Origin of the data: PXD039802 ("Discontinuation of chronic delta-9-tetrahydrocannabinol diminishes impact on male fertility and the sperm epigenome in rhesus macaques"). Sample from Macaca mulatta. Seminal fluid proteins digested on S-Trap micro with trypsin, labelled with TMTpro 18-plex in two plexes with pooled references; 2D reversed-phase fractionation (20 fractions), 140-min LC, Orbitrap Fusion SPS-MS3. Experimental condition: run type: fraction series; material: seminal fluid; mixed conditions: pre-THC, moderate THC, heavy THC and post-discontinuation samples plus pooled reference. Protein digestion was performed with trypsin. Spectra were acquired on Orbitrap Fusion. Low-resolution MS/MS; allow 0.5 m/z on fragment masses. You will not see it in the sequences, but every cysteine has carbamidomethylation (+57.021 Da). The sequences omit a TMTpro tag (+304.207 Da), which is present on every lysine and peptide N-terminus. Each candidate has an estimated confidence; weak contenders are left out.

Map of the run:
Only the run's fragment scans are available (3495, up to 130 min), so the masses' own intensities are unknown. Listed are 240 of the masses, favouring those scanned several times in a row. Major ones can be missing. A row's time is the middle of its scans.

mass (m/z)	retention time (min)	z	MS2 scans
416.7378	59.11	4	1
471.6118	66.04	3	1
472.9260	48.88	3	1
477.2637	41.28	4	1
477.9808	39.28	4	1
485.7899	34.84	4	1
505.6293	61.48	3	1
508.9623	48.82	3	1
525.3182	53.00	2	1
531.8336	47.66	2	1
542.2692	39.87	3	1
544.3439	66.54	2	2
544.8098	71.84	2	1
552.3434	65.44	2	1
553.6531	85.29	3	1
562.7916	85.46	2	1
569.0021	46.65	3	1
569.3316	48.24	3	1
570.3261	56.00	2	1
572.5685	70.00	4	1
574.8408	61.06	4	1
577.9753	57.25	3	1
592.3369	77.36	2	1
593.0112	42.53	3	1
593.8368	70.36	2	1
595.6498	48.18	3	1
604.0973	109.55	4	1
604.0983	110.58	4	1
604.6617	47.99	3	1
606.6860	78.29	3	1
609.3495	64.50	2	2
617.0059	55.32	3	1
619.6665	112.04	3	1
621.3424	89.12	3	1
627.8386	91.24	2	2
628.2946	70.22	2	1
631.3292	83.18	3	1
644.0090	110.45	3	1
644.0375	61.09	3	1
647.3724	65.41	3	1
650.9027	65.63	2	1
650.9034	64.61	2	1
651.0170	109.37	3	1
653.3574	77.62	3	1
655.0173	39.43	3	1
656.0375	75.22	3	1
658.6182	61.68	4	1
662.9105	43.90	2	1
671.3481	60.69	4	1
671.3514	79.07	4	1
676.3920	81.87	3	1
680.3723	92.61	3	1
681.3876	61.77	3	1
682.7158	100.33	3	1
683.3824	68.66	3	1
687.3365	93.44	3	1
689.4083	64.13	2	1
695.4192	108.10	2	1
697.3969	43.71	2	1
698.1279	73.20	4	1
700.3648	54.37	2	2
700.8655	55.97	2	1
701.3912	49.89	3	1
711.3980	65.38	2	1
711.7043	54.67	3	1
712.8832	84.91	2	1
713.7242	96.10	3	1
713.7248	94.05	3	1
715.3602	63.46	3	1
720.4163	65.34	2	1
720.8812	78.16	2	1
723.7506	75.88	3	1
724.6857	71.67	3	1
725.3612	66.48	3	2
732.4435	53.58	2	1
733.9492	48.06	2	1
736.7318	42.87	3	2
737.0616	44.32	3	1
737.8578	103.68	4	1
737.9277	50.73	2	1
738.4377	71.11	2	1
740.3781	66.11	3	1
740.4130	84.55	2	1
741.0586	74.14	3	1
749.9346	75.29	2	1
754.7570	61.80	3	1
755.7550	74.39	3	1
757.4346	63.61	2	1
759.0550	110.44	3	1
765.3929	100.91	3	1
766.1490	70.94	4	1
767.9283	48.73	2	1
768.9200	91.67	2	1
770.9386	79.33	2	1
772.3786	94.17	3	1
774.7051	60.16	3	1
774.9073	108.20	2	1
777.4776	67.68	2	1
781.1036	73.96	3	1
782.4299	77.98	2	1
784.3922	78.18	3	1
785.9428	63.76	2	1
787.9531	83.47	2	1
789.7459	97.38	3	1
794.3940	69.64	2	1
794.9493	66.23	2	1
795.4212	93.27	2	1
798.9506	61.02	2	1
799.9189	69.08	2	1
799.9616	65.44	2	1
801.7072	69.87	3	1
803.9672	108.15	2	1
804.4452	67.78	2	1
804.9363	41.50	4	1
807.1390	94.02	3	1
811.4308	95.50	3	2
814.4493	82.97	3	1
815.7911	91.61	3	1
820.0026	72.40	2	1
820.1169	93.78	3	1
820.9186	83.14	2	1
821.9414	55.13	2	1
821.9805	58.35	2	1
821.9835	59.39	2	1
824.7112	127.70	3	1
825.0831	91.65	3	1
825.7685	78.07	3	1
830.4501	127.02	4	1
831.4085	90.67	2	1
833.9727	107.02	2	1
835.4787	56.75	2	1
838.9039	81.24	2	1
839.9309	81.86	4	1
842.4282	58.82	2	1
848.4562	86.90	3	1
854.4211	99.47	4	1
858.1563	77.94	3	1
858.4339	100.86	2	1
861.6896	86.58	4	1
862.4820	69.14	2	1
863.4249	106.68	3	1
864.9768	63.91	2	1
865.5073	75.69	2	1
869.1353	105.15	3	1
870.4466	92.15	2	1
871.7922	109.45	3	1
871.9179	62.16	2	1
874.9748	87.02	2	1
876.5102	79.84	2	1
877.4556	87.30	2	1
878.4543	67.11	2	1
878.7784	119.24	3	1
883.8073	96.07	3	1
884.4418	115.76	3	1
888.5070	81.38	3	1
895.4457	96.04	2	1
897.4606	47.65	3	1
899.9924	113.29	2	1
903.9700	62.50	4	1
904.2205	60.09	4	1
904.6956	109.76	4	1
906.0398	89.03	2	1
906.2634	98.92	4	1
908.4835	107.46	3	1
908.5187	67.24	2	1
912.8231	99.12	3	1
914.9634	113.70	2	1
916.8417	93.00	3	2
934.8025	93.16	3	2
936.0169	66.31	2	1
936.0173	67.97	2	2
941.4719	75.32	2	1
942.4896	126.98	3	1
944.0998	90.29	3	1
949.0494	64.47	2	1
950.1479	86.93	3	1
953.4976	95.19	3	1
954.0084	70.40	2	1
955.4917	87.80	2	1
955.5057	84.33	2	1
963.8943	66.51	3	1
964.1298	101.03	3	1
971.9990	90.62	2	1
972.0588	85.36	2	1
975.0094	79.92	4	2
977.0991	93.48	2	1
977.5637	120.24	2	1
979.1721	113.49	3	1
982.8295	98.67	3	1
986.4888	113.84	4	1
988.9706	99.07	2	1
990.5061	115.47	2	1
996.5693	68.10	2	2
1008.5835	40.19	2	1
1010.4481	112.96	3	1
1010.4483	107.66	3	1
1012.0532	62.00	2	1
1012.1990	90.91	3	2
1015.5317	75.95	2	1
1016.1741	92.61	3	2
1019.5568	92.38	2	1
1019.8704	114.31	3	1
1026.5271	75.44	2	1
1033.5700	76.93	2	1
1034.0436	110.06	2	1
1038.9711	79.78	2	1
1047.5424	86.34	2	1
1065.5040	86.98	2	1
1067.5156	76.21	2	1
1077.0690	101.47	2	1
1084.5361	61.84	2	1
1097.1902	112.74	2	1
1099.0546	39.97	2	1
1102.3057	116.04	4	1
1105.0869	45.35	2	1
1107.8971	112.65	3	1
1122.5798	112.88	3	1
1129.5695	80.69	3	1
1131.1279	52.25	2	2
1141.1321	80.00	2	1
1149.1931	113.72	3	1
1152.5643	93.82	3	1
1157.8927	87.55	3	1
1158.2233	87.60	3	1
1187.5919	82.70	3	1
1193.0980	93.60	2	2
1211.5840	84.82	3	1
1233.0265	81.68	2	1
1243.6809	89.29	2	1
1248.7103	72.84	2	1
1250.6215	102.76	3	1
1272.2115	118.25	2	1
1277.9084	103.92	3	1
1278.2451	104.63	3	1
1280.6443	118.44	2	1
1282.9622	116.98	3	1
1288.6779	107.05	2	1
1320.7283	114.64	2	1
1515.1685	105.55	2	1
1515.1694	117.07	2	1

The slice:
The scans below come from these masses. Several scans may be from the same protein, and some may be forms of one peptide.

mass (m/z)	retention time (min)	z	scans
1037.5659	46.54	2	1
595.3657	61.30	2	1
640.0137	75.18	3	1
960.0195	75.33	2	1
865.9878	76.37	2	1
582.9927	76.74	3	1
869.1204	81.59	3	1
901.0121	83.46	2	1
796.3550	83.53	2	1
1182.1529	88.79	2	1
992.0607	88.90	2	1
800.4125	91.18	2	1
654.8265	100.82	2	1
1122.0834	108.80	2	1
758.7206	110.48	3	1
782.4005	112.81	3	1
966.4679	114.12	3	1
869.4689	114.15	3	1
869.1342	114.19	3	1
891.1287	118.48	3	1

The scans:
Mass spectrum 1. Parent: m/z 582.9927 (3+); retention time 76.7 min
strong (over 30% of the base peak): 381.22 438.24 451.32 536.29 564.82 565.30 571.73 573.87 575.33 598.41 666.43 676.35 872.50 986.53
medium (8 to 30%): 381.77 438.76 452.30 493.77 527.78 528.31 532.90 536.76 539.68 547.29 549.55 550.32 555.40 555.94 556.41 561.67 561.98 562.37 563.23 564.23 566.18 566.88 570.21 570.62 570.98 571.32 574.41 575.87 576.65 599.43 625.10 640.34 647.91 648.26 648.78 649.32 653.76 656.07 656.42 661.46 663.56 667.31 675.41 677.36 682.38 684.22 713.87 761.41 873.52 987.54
ID: EEIPVNYM[Oxidation]K
ID confidence: 0.99
Peak annotations: y3(2+) (381.22); y4(2+) (438.24); y1 (451.32); y1 13C (452.30); b6(2+) (493.77); y6(2+) (536.29); b7(2+) (575.33); y2 (598.41); y2 13C (599.43); b3 (676.35); b3 13C (677.36); y3 (761.41); b5 (872.50); b5 13C (873.52); b6 (986.53); b6 13C (987.54)

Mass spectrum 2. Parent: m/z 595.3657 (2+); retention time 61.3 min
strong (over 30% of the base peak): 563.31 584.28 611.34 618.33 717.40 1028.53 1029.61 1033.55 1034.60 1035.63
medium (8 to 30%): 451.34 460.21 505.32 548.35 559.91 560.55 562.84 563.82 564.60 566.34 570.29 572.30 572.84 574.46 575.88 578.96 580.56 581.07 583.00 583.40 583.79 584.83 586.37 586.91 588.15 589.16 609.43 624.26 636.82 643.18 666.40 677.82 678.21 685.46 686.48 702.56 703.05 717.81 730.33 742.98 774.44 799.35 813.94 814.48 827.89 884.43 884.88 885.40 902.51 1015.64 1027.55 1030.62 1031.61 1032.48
ID: AELVGQLR
ID confidence: 0.99
Peak annotations: b2 (505.32); y5 (572.30); precursor-H2O(2+) (586.37); b3 (618.33); y6 (685.46); y6 13C (686.48); b4 (717.40); b5 (774.44); y7 (814.48); b6 (902.51); b7 (1015.64)

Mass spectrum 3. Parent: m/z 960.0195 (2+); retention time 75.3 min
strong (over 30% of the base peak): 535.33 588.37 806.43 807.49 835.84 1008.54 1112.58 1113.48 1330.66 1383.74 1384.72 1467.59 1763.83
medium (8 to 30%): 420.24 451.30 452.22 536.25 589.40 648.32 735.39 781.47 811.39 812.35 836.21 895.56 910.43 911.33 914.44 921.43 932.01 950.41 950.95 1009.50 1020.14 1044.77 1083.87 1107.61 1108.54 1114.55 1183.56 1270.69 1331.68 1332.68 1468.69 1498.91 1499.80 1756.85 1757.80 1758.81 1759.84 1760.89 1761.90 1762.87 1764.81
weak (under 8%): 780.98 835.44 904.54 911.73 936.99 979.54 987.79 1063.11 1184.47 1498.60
ID: DDLYVSDAFHK with an M+1 precursor
ID confidence: 0.99
Peak annotations: b1 (420.24); y1 (451.30); b2 (535.33); b2 13C (536.25); y2 (588.37); y2 13C (589.40); b3 (648.32); y3 (735.39); y4 (806.43); y4 13C (807.49); b4 (811.39); b4 13C (812.35); y5-NH3 (904.54); b5 (910.43); b5 13C (911.33); y5 (921.43); precursor-H2O(2+) (950.41); b6-H2O (979.54); y6 (1008.54); y6 13C (1009.50); y7 (1107.61); b7 (1112.58); b7 13C (1113.48); b8 (1183.56); b8 13C (1184.47); y8 (1270.69); b9 (1330.66); b9 13C (1331.68); y9 (1383.74); y9 13C (1384.72); b10 (1467.59); b10 13C (1468.69); y10 (1498.91)

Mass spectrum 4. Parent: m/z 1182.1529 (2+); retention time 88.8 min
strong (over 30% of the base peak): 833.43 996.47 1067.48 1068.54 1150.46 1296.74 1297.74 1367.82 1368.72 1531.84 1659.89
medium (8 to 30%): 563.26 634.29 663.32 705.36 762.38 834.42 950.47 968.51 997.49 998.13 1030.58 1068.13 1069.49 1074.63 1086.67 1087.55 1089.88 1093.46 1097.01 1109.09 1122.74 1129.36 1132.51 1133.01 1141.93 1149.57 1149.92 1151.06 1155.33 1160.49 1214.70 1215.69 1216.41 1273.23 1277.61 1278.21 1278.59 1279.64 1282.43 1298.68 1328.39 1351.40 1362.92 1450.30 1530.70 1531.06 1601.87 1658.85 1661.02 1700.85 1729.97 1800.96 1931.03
ID: EEAAGAYAPLTAQGTILINR
ID confidence: 0.90
Peak annotations: b2 (563.26); b3 (634.29); b4 (705.36); b5 (762.38); b6 (833.43); b6 13C (834.42); a7 or y9-NH3 (968.51); b7 (996.47); b7 13C (997.49); b8 (1067.48); y10 (1086.67); y10 13C (1087.55); b10 (1277.61); y12 (1296.74); y12 13C (1297.74); y13 (1367.82); y13 13C (1368.72); y14 (1530.70); y15 (1601.87); y16 (1658.85); y17 (1729.97); y18 (1800.96)

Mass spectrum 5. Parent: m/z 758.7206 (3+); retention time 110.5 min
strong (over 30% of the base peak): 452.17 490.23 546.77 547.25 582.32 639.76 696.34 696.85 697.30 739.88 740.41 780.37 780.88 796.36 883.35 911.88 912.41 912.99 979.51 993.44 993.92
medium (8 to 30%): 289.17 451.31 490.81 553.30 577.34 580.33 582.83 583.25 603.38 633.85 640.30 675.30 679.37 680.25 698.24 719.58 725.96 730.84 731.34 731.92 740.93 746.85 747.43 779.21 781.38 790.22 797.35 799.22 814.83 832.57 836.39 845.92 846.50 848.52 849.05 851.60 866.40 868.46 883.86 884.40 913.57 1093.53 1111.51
ID: TFPEEAIADLSVNMYNR
ID confidence: 0.99
Peak annotations: y2 (289.17); y3 (452.17); b2 (553.30); b8(2+) (582.32); y4 (583.25); b9(2+) (639.76); y5-NH3 (680.25); b10(2+) (696.34); y5 (697.30); y5 13C (698.24); b11-H2O(2+) (730.84); b11(2+) (739.88); b12-H2O(2+) (780.37); y6 (796.36); y6 13C (797.35); b13(2+) (846.50); y7-NH3 (866.40); y7 (883.35); b14(2+) (912.41); b6 (979.51); b15(2+) (993.44); y9 (1111.51)

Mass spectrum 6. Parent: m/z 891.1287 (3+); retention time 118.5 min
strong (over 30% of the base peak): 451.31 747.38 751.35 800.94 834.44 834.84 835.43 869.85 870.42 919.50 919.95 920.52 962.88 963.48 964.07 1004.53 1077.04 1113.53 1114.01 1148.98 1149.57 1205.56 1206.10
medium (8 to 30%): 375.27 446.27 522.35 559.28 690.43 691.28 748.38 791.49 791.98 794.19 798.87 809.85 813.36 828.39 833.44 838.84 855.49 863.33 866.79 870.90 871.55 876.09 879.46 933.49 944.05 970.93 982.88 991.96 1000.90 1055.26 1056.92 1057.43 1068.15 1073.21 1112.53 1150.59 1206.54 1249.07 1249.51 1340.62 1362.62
ID: SFLEVNEEGSEAAAVSGMIAISR
ID confidence: 0.90
Peak annotations: y3 (375.27); y4 (446.27); y5 (559.28); y6 (690.43); y7 (747.38); y7 13C (748.38); b12(2+) (798.87); y8 (834.44); b13(2+) (834.84); b14(2+) (869.85); b15(2+) (919.50); y9 (933.49); b16(2+) (962.88); b17(2+) (991.96); y10 (1004.53); b18(2+) (1056.92); b19(2+) (1113.53); b20(2+) (1148.98); b21(2+) (1205.56); b22(2+) (1249.07); y14 (1362.62)

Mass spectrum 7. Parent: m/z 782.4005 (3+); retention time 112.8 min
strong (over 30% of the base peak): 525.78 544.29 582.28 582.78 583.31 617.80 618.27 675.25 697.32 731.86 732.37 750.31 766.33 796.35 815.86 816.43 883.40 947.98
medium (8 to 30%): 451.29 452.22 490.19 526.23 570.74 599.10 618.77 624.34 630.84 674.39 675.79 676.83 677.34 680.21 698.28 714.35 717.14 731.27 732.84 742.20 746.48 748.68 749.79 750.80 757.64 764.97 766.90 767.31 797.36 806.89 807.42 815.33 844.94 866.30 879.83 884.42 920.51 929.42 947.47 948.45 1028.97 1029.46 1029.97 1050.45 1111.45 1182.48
Relative to scan 5, this peptide measures about 71.04 Da heavier. Recurring here: scan 5's y3, y5, y6, y7 and y9. Moved by the same mass, divided by the ion's charge: scan 5's b2 to 624.34 (b3 here), b6 to 1050.45 (b7 here), b8(2+) to 617.80 (b9(2+) here), b9(2+) to 675.25 (b10(2+) here), b10(2+) to 731.86 (b11(2+) here).
ID: ATFPEEAIADLSVNMYNR
ID confidence: 0.99
Peak annotations: y3 (452.22); b9(2+) (617.80); b3 (624.34); b10(2+) (675.25); y5 (697.32); y5 13C (698.28); b11(2+) (731.86); y13(2+) (748.68); y6 (796.35); y6 13C (797.36); y7 (883.40); y7 13C (884.42); b15(2+) (947.98); b16(2+) (1028.97); b7 (1050.45); y9 (1111.45); y10 (1182.48)

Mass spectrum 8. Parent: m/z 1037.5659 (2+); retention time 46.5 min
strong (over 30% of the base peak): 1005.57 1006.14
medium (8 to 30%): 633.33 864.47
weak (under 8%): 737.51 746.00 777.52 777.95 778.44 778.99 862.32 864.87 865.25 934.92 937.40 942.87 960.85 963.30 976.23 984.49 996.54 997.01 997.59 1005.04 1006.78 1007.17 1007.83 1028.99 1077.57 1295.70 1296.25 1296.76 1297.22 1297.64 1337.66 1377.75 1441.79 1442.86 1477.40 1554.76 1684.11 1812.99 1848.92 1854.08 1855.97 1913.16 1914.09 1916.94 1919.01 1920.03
ID: KLM[Oxidation]NTNDLEESR
ID confidence: 0.90
Peak annotations: y5 (633.33); b1 (737.51); b8(2+) (777.95); b3 (997.59); b7 (1441.79); b7 13C (1442.86); b10 (1812.99)

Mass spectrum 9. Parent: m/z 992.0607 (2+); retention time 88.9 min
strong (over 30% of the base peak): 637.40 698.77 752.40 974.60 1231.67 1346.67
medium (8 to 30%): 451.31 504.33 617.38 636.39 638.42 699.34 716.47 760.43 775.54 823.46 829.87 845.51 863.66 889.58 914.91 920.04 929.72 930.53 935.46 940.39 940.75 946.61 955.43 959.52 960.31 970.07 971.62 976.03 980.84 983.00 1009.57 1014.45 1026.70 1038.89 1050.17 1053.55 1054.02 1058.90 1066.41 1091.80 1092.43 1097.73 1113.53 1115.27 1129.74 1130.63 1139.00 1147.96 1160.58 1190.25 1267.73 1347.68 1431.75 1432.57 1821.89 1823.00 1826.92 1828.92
ID: AQLVEEWAN[Deamidated]SVK
ID confidence: 0.99
Peak annotations: y1 (451.31); b2 (504.33); b3 (617.38); y3 (637.40); y3 13C (638.42); b4-NH3 (699.34); b4 (716.47); y4 (752.40); y5 (823.46); b5 (845.51); b6 (974.60); precursor-H2O(2+) (983.00); y6 (1009.57); b7 (1160.58); b8 (1231.67); y8 (1267.73); b9 (1346.67); b9 13C (1347.68)

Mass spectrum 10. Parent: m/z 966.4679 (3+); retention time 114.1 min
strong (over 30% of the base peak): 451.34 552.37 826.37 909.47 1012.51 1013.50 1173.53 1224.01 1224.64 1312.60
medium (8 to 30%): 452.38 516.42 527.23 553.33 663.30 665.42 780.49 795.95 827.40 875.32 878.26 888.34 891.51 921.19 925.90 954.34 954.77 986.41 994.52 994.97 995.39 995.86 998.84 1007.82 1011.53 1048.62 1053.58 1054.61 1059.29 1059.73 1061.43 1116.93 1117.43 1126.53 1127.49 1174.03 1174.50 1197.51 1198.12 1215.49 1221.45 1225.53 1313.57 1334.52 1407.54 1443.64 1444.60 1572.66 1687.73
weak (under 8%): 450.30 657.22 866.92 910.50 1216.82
ID: GDWYSVNWMEDSDVEDLTK
ID confidence: 0.99
Peak annotations: y1 (451.34); y1 13C (452.38); y2 (552.37); y2 13C (553.33); b3 or y9(2+) (663.30); y3 (665.42); y4 (780.49); b4 (826.37); b4 13C (827.40); b12(2+) (888.34); y5-H2O (891.51); y5 (909.47); y5 13C (910.50); b6-H2O (994.52); b14(2+) (994.97); b6 (1012.51); b6 13C (1013.50); b15(2+) (1059.73); b16(2+) (1116.93); b7 (1126.53); b7 13C (1127.49); b17(2+) (1173.53); b18(2+) (1224.01); b8 (1312.60); b8 13C (1313.57); b9 (1443.64); b9 13C (1444.60); b10 (1572.66); b11 (1687.73)

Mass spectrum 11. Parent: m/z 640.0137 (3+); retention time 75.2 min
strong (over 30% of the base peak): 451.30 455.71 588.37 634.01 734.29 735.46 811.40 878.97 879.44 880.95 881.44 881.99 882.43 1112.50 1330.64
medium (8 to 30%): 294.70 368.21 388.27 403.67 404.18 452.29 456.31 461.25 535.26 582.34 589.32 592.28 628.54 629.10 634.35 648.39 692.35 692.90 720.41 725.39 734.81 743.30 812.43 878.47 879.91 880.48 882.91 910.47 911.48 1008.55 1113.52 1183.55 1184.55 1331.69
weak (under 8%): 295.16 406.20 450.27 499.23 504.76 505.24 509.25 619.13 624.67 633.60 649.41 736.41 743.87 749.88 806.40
ID: DDLYVSDAFHK
ID confidence: 0.99
Peak annotations: y2(2+) (294.70); y3(2+) (368.21); y4(2+) (403.67); b4(2+) (406.20); y1 (451.30); y1 13C (452.29); b5(2+) (455.71); y5(2+) (461.25); b6(2+) (499.23); y6(2+) (505.24); b2 (535.26); y2 (588.37); y2 13C (589.32); b8(2+) (592.28); precursor-H2O(3+) (634.01); b3 (648.39); b3 13C (649.41); y9(2+) (692.35); b10-H2O(2+) (725.39); b10(2+) (734.29); y3 (735.46); y3 13C (736.41); y10(2+) (749.88); y4 (806.40); b4 (811.40); b4 13C (812.43); b5 (910.47); b5 13C (911.48); y6 (1008.55); b7 (1112.50); b7 13C (1113.52); b8 (1183.55); b8 13C (1184.55); b9 (1330.64); b9 13C (1331.69)

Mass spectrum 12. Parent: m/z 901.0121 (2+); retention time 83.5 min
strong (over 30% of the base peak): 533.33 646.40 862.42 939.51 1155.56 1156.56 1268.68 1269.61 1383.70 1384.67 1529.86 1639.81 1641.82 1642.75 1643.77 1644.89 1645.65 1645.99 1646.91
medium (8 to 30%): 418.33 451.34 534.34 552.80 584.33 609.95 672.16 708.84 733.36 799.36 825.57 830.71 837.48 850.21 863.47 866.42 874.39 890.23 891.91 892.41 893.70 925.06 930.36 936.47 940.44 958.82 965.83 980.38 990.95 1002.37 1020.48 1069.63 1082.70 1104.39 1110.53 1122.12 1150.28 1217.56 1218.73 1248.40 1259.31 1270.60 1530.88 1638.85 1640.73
ID: LDLSENQIQAIPR
ID confidence: 0.99
Peak annotations: b1 (418.33); b2 (533.33); b2 13C (534.34); y5 (584.33); b3 (646.40); b4 (733.36); y7 (825.57); b5 (862.42); b5 13C (863.47); precursor-H2O(2+) (891.91); y8 (939.51); y8 13C (940.44); y10 (1155.56); b8 (1217.56); b8 13C (1218.73); y11 (1268.68); y11 13C (1269.61); y12 (1383.70); y12 13C (1384.67); b11 (1529.86); b11 13C (1530.88)

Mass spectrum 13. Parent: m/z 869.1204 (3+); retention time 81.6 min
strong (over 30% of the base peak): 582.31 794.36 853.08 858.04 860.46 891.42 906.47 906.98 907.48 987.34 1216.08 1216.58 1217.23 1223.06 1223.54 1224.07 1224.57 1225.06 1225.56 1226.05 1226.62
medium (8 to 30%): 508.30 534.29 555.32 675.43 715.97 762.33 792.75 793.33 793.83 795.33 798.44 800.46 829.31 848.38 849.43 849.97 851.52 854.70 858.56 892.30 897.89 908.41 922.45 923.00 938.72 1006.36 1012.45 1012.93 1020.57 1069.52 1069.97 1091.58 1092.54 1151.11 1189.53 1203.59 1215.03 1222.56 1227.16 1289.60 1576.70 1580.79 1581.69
ID: YNPDIIFKDEENTGADR
ID confidence: 0.99
Peak annotations: b2 (582.31); y15(3+) (675.43); y7 (762.33); y11(2+) (793.33); b4 (794.36); b4 13C (795.33); b8(2+) (800.46); y12(2+) (849.97); b9(2+) (858.04); y8 (891.42); y8 13C (892.30); y13(2+) (906.47); b10(2+) (923.00); b11(2+) (987.34); y9 (1006.36); y15(2+) (1012.45); b6 (1020.57); y16(2+) (1069.52); b16(2+) (1216.58)

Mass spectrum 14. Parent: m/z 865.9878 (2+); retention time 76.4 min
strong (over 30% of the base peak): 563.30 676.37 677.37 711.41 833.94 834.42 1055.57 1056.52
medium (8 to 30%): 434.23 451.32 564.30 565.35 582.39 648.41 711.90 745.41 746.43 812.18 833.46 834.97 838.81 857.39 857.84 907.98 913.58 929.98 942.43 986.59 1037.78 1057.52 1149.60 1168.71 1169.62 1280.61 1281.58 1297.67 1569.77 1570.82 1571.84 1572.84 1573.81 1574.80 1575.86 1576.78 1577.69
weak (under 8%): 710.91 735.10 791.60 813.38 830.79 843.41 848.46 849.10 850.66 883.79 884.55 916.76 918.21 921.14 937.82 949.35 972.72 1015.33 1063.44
Against scan 1, the neutral mass is about 16.00 Da lighter. The peaks in common include that scan's b3, b6 and y1. Moved by the same mass: that scan's y2 to 582.39, y3 to 745.41.
ID: EEIPVNYMK
ID confidence: 0.99
Peak annotations: b1 (434.23); y1 (451.32); b2 (563.30); y2 (582.39); a3 (648.41); b3 (676.37); b3 13C (677.37); y3 (745.41); b6 (986.59); y6 (1055.57); y6 13C (1056.52); b7 (1149.60); y7 (1168.71); y7 13C (1169.62); b8 (1280.61); b8 13C (1281.58); y8 (1297.67)

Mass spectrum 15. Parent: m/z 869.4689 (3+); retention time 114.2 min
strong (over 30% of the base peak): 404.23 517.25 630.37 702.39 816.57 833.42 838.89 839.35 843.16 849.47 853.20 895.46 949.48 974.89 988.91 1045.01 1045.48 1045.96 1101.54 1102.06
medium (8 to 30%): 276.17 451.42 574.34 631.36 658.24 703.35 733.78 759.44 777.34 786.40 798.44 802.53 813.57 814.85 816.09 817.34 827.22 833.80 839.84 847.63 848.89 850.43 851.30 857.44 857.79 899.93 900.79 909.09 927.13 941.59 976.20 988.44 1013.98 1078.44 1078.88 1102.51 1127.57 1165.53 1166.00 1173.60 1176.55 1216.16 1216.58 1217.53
ID: VGIGAFPTEQENEIGELLQTR with an M+1 precursor
ID confidence: 0.90
Next best: VGIGAFPTEQEN[Deamidated]EIGELLQTR (confidence 0.10)
Peak annotations, taking the likeliest candidate: y2 (276.17); y3 or b1 (404.23); y4 (517.25); b3 (574.34); y5 (630.37); b5 (702.39); b5 13C (703.35); y6 (759.44); y7-H2O (798.44); y7 (816.57); b13(2+) (838.89); b6 (849.47); b6 13C (850.43); b14(2+) (895.46); b16(2+) (988.91); b17(2+) (1045.01); y20(2+) or b18(2+) (1101.54); b19(2+) (1165.53); b9 (1176.55); b20(2+) (1216.58)

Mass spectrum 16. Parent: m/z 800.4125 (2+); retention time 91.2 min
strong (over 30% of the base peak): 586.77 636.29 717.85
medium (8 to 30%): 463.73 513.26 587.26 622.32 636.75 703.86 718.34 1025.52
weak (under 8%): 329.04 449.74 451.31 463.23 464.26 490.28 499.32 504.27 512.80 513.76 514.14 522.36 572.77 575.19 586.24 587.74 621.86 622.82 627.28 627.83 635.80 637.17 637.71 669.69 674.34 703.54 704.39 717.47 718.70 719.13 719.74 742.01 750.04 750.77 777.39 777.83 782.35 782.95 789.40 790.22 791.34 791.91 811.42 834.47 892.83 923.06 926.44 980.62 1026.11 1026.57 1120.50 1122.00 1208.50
ID: SGPQDHVFVYF
ID confidence: 0.99
Peak annotations: y7(2+) or b6(2+) (463.73); b7(2+) (513.26); y4 (575.19); b8(2+) (586.77); b9(2+) (636.29); b10(2+) (717.85); b5 (789.40); b5 13C (790.22); precursor-H2O(2+) (791.34); b7 (1025.52)

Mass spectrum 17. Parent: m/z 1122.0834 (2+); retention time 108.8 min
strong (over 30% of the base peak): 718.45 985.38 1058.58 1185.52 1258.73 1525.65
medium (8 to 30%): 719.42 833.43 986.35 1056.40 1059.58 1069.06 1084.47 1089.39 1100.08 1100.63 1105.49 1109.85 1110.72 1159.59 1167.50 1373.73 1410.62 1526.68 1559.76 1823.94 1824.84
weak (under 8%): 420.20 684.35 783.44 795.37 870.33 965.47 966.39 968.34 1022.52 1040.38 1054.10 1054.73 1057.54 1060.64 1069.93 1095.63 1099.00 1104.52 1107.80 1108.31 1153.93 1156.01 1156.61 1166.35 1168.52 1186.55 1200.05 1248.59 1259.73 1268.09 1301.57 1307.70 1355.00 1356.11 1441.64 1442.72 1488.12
ID: DYTGEDVTPQN[Deamidated]FLAVLR
ID confidence: 0.98
Peak annotations: b1 (420.20); b3 (684.35); y6 (718.45); y6 13C (719.42); y7 (833.43); b5 (870.33); b6-NH3 (968.34); b6 (985.38); b6 13C (986.35); a7 (1056.40); y9 (1058.58); y9 13C (1059.58); b7 (1084.47); y10 (1159.59); b8-H2O (1167.50); b8 (1185.52); b8 13C (1186.55); y11 (1258.73); y11 13C (1259.73); y12 (1373.73); b10 (1410.62); b11 (1525.65); b11 13C (1526.68); y14 (1559.76); y16 (1823.94); y16 13C (1824.84)

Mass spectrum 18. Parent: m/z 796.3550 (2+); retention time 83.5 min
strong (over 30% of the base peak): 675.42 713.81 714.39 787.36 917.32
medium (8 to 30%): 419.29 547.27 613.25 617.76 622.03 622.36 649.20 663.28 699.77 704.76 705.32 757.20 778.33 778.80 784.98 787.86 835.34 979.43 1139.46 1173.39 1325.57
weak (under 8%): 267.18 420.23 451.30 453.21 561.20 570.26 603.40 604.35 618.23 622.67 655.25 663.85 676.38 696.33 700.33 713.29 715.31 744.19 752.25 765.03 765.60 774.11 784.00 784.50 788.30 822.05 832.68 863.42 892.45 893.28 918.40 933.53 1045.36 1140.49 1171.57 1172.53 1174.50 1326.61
ID: NQGACGSCWTF
ID confidence: 0.99
Peak annotations: y2 (267.18); b1 (419.29); y3 (453.21); b2 (547.27); b3 (604.35); y4 (613.25); b4 (675.42); b4 13C (676.38); y5 (700.33); y6 (757.20); precursor-H2O(2+) (787.36); b5 (835.34); b6 (892.45); b6 13C (893.28); y7 (917.32); y7 13C (918.40); b7 (979.43); y9 (1045.36); b8 (1139.46); b8 13C (1140.49); y10 (1173.39); y10 13C (1174.50); b9 (1325.57); b9 13C (1326.61)

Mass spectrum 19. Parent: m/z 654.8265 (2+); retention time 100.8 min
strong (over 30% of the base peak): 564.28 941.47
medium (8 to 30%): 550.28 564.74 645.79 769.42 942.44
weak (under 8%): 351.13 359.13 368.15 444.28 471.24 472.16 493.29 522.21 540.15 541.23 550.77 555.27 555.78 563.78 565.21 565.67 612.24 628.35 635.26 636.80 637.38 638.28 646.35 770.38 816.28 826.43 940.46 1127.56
ID: STYLGDWY
ID confidence: 0.99
Peak annotations: y2-NH3 (351.13); y2 (368.15); b2 (493.29); y4-H2O (522.21); y4 (540.15); y4 13C (541.23); a3 (628.35); y5-H2O (635.26); b3-H2O (638.28); precursor-H2O(2+) (645.79); b4 (769.42); b4 13C (770.38); b5 (826.43); b6 (941.47); b6 13C (942.44); b7 (1127.56)

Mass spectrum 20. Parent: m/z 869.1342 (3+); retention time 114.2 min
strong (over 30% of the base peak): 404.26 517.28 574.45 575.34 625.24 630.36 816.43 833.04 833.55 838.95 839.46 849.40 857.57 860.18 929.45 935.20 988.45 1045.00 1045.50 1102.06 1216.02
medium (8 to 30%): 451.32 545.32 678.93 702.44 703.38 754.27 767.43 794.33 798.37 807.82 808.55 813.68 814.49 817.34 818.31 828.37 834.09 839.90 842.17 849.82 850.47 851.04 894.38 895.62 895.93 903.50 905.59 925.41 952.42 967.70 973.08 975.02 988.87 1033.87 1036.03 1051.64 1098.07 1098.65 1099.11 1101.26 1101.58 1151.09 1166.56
ID: VGIGAFPTEQENEIGELLQTR
ID confidence: 0.90
Peak annotations: b1 or y3 (404.26); y4 (517.28); b3 (574.45); y5 (630.36); b5 (702.44); y7 (816.43); y7 13C (817.34); b13(2+) (838.95); b6 (849.40); b14(2+) (895.93); y8 (929.45); y16(2+) (952.42); b16(2+) or y17(2+) (988.45); b17-H2O(2+) (1036.03); b17(2+) (1045.50); y20(2+) or b18(2+) (1101.58); b20(2+) (1216.02)

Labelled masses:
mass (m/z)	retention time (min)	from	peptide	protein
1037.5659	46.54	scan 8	KLM[Oxidation]NTNDLEESR	LGMN
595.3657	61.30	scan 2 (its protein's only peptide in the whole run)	AELVGQLR	LHPP (rests on one peptide)
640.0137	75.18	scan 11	DDLYVSDAFHK	SERPINC1
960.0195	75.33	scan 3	DDLYVSDAFHK with an M+1 precursor	SERPINC1
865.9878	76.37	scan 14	EEIPVNYMK	HEXA
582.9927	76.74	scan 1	EEIPVNYM[Oxidation]K	HEXA
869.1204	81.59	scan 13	YNPDIIFKDEENTGADR	SHH
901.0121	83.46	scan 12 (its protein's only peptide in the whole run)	LDLSENQIQAIPR	SLIT2 (rests on one peptide)
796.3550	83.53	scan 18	NQGACGSCWTF	CTSH
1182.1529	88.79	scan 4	EEAAGAYAPLTAQGTILINR	SHH
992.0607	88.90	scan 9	AQLVEEWAN[Deamidated]SVK	SERPINI1
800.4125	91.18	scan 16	SGPQDHVFVYF	LGMN
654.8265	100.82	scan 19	STYLGDWY	LGMN
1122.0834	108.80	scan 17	DYTGEDVTPQN[Deamidated]FLAVLR	LGMN
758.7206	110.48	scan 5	TFPEEAIADLSVNMYNR	SERPINI1
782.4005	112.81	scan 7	ATFPEEAIADLSVNMYNR	SERPINI1
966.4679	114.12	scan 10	GDWYSVNWMEDSDVEDLTK	LGMN
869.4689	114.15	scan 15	VGIGAFPTEQENEIGELLQTR with an M+1 precursor	ADSS2
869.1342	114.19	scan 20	VGIGAFPTEQENEIGELLQTR	ADSS2
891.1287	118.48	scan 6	SFLEVNEEGSEAAAVSGMIAISR	SERPINI1

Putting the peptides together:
- Scans 4 and 13: 2 peptides of Hedgehog protein (SHH, A0A5F7ZJT0). These scans cover residues 83-99 and 342-361 of its 465 residues.
- Scans 5, 6, 7 and 9: 4 peptides of Neuroserpin (SERPINI1, F6V360). These scans cover residues 19-36, 273-284 and 340-362 of its 410 residues.
- Scans 8, 10, 16, 17 and 19: 5 peptides of Legumain (LGMN, G7MZ11). These scans cover residues 102-118, 135-145, 226-248 and 318-329 of its 433 residues.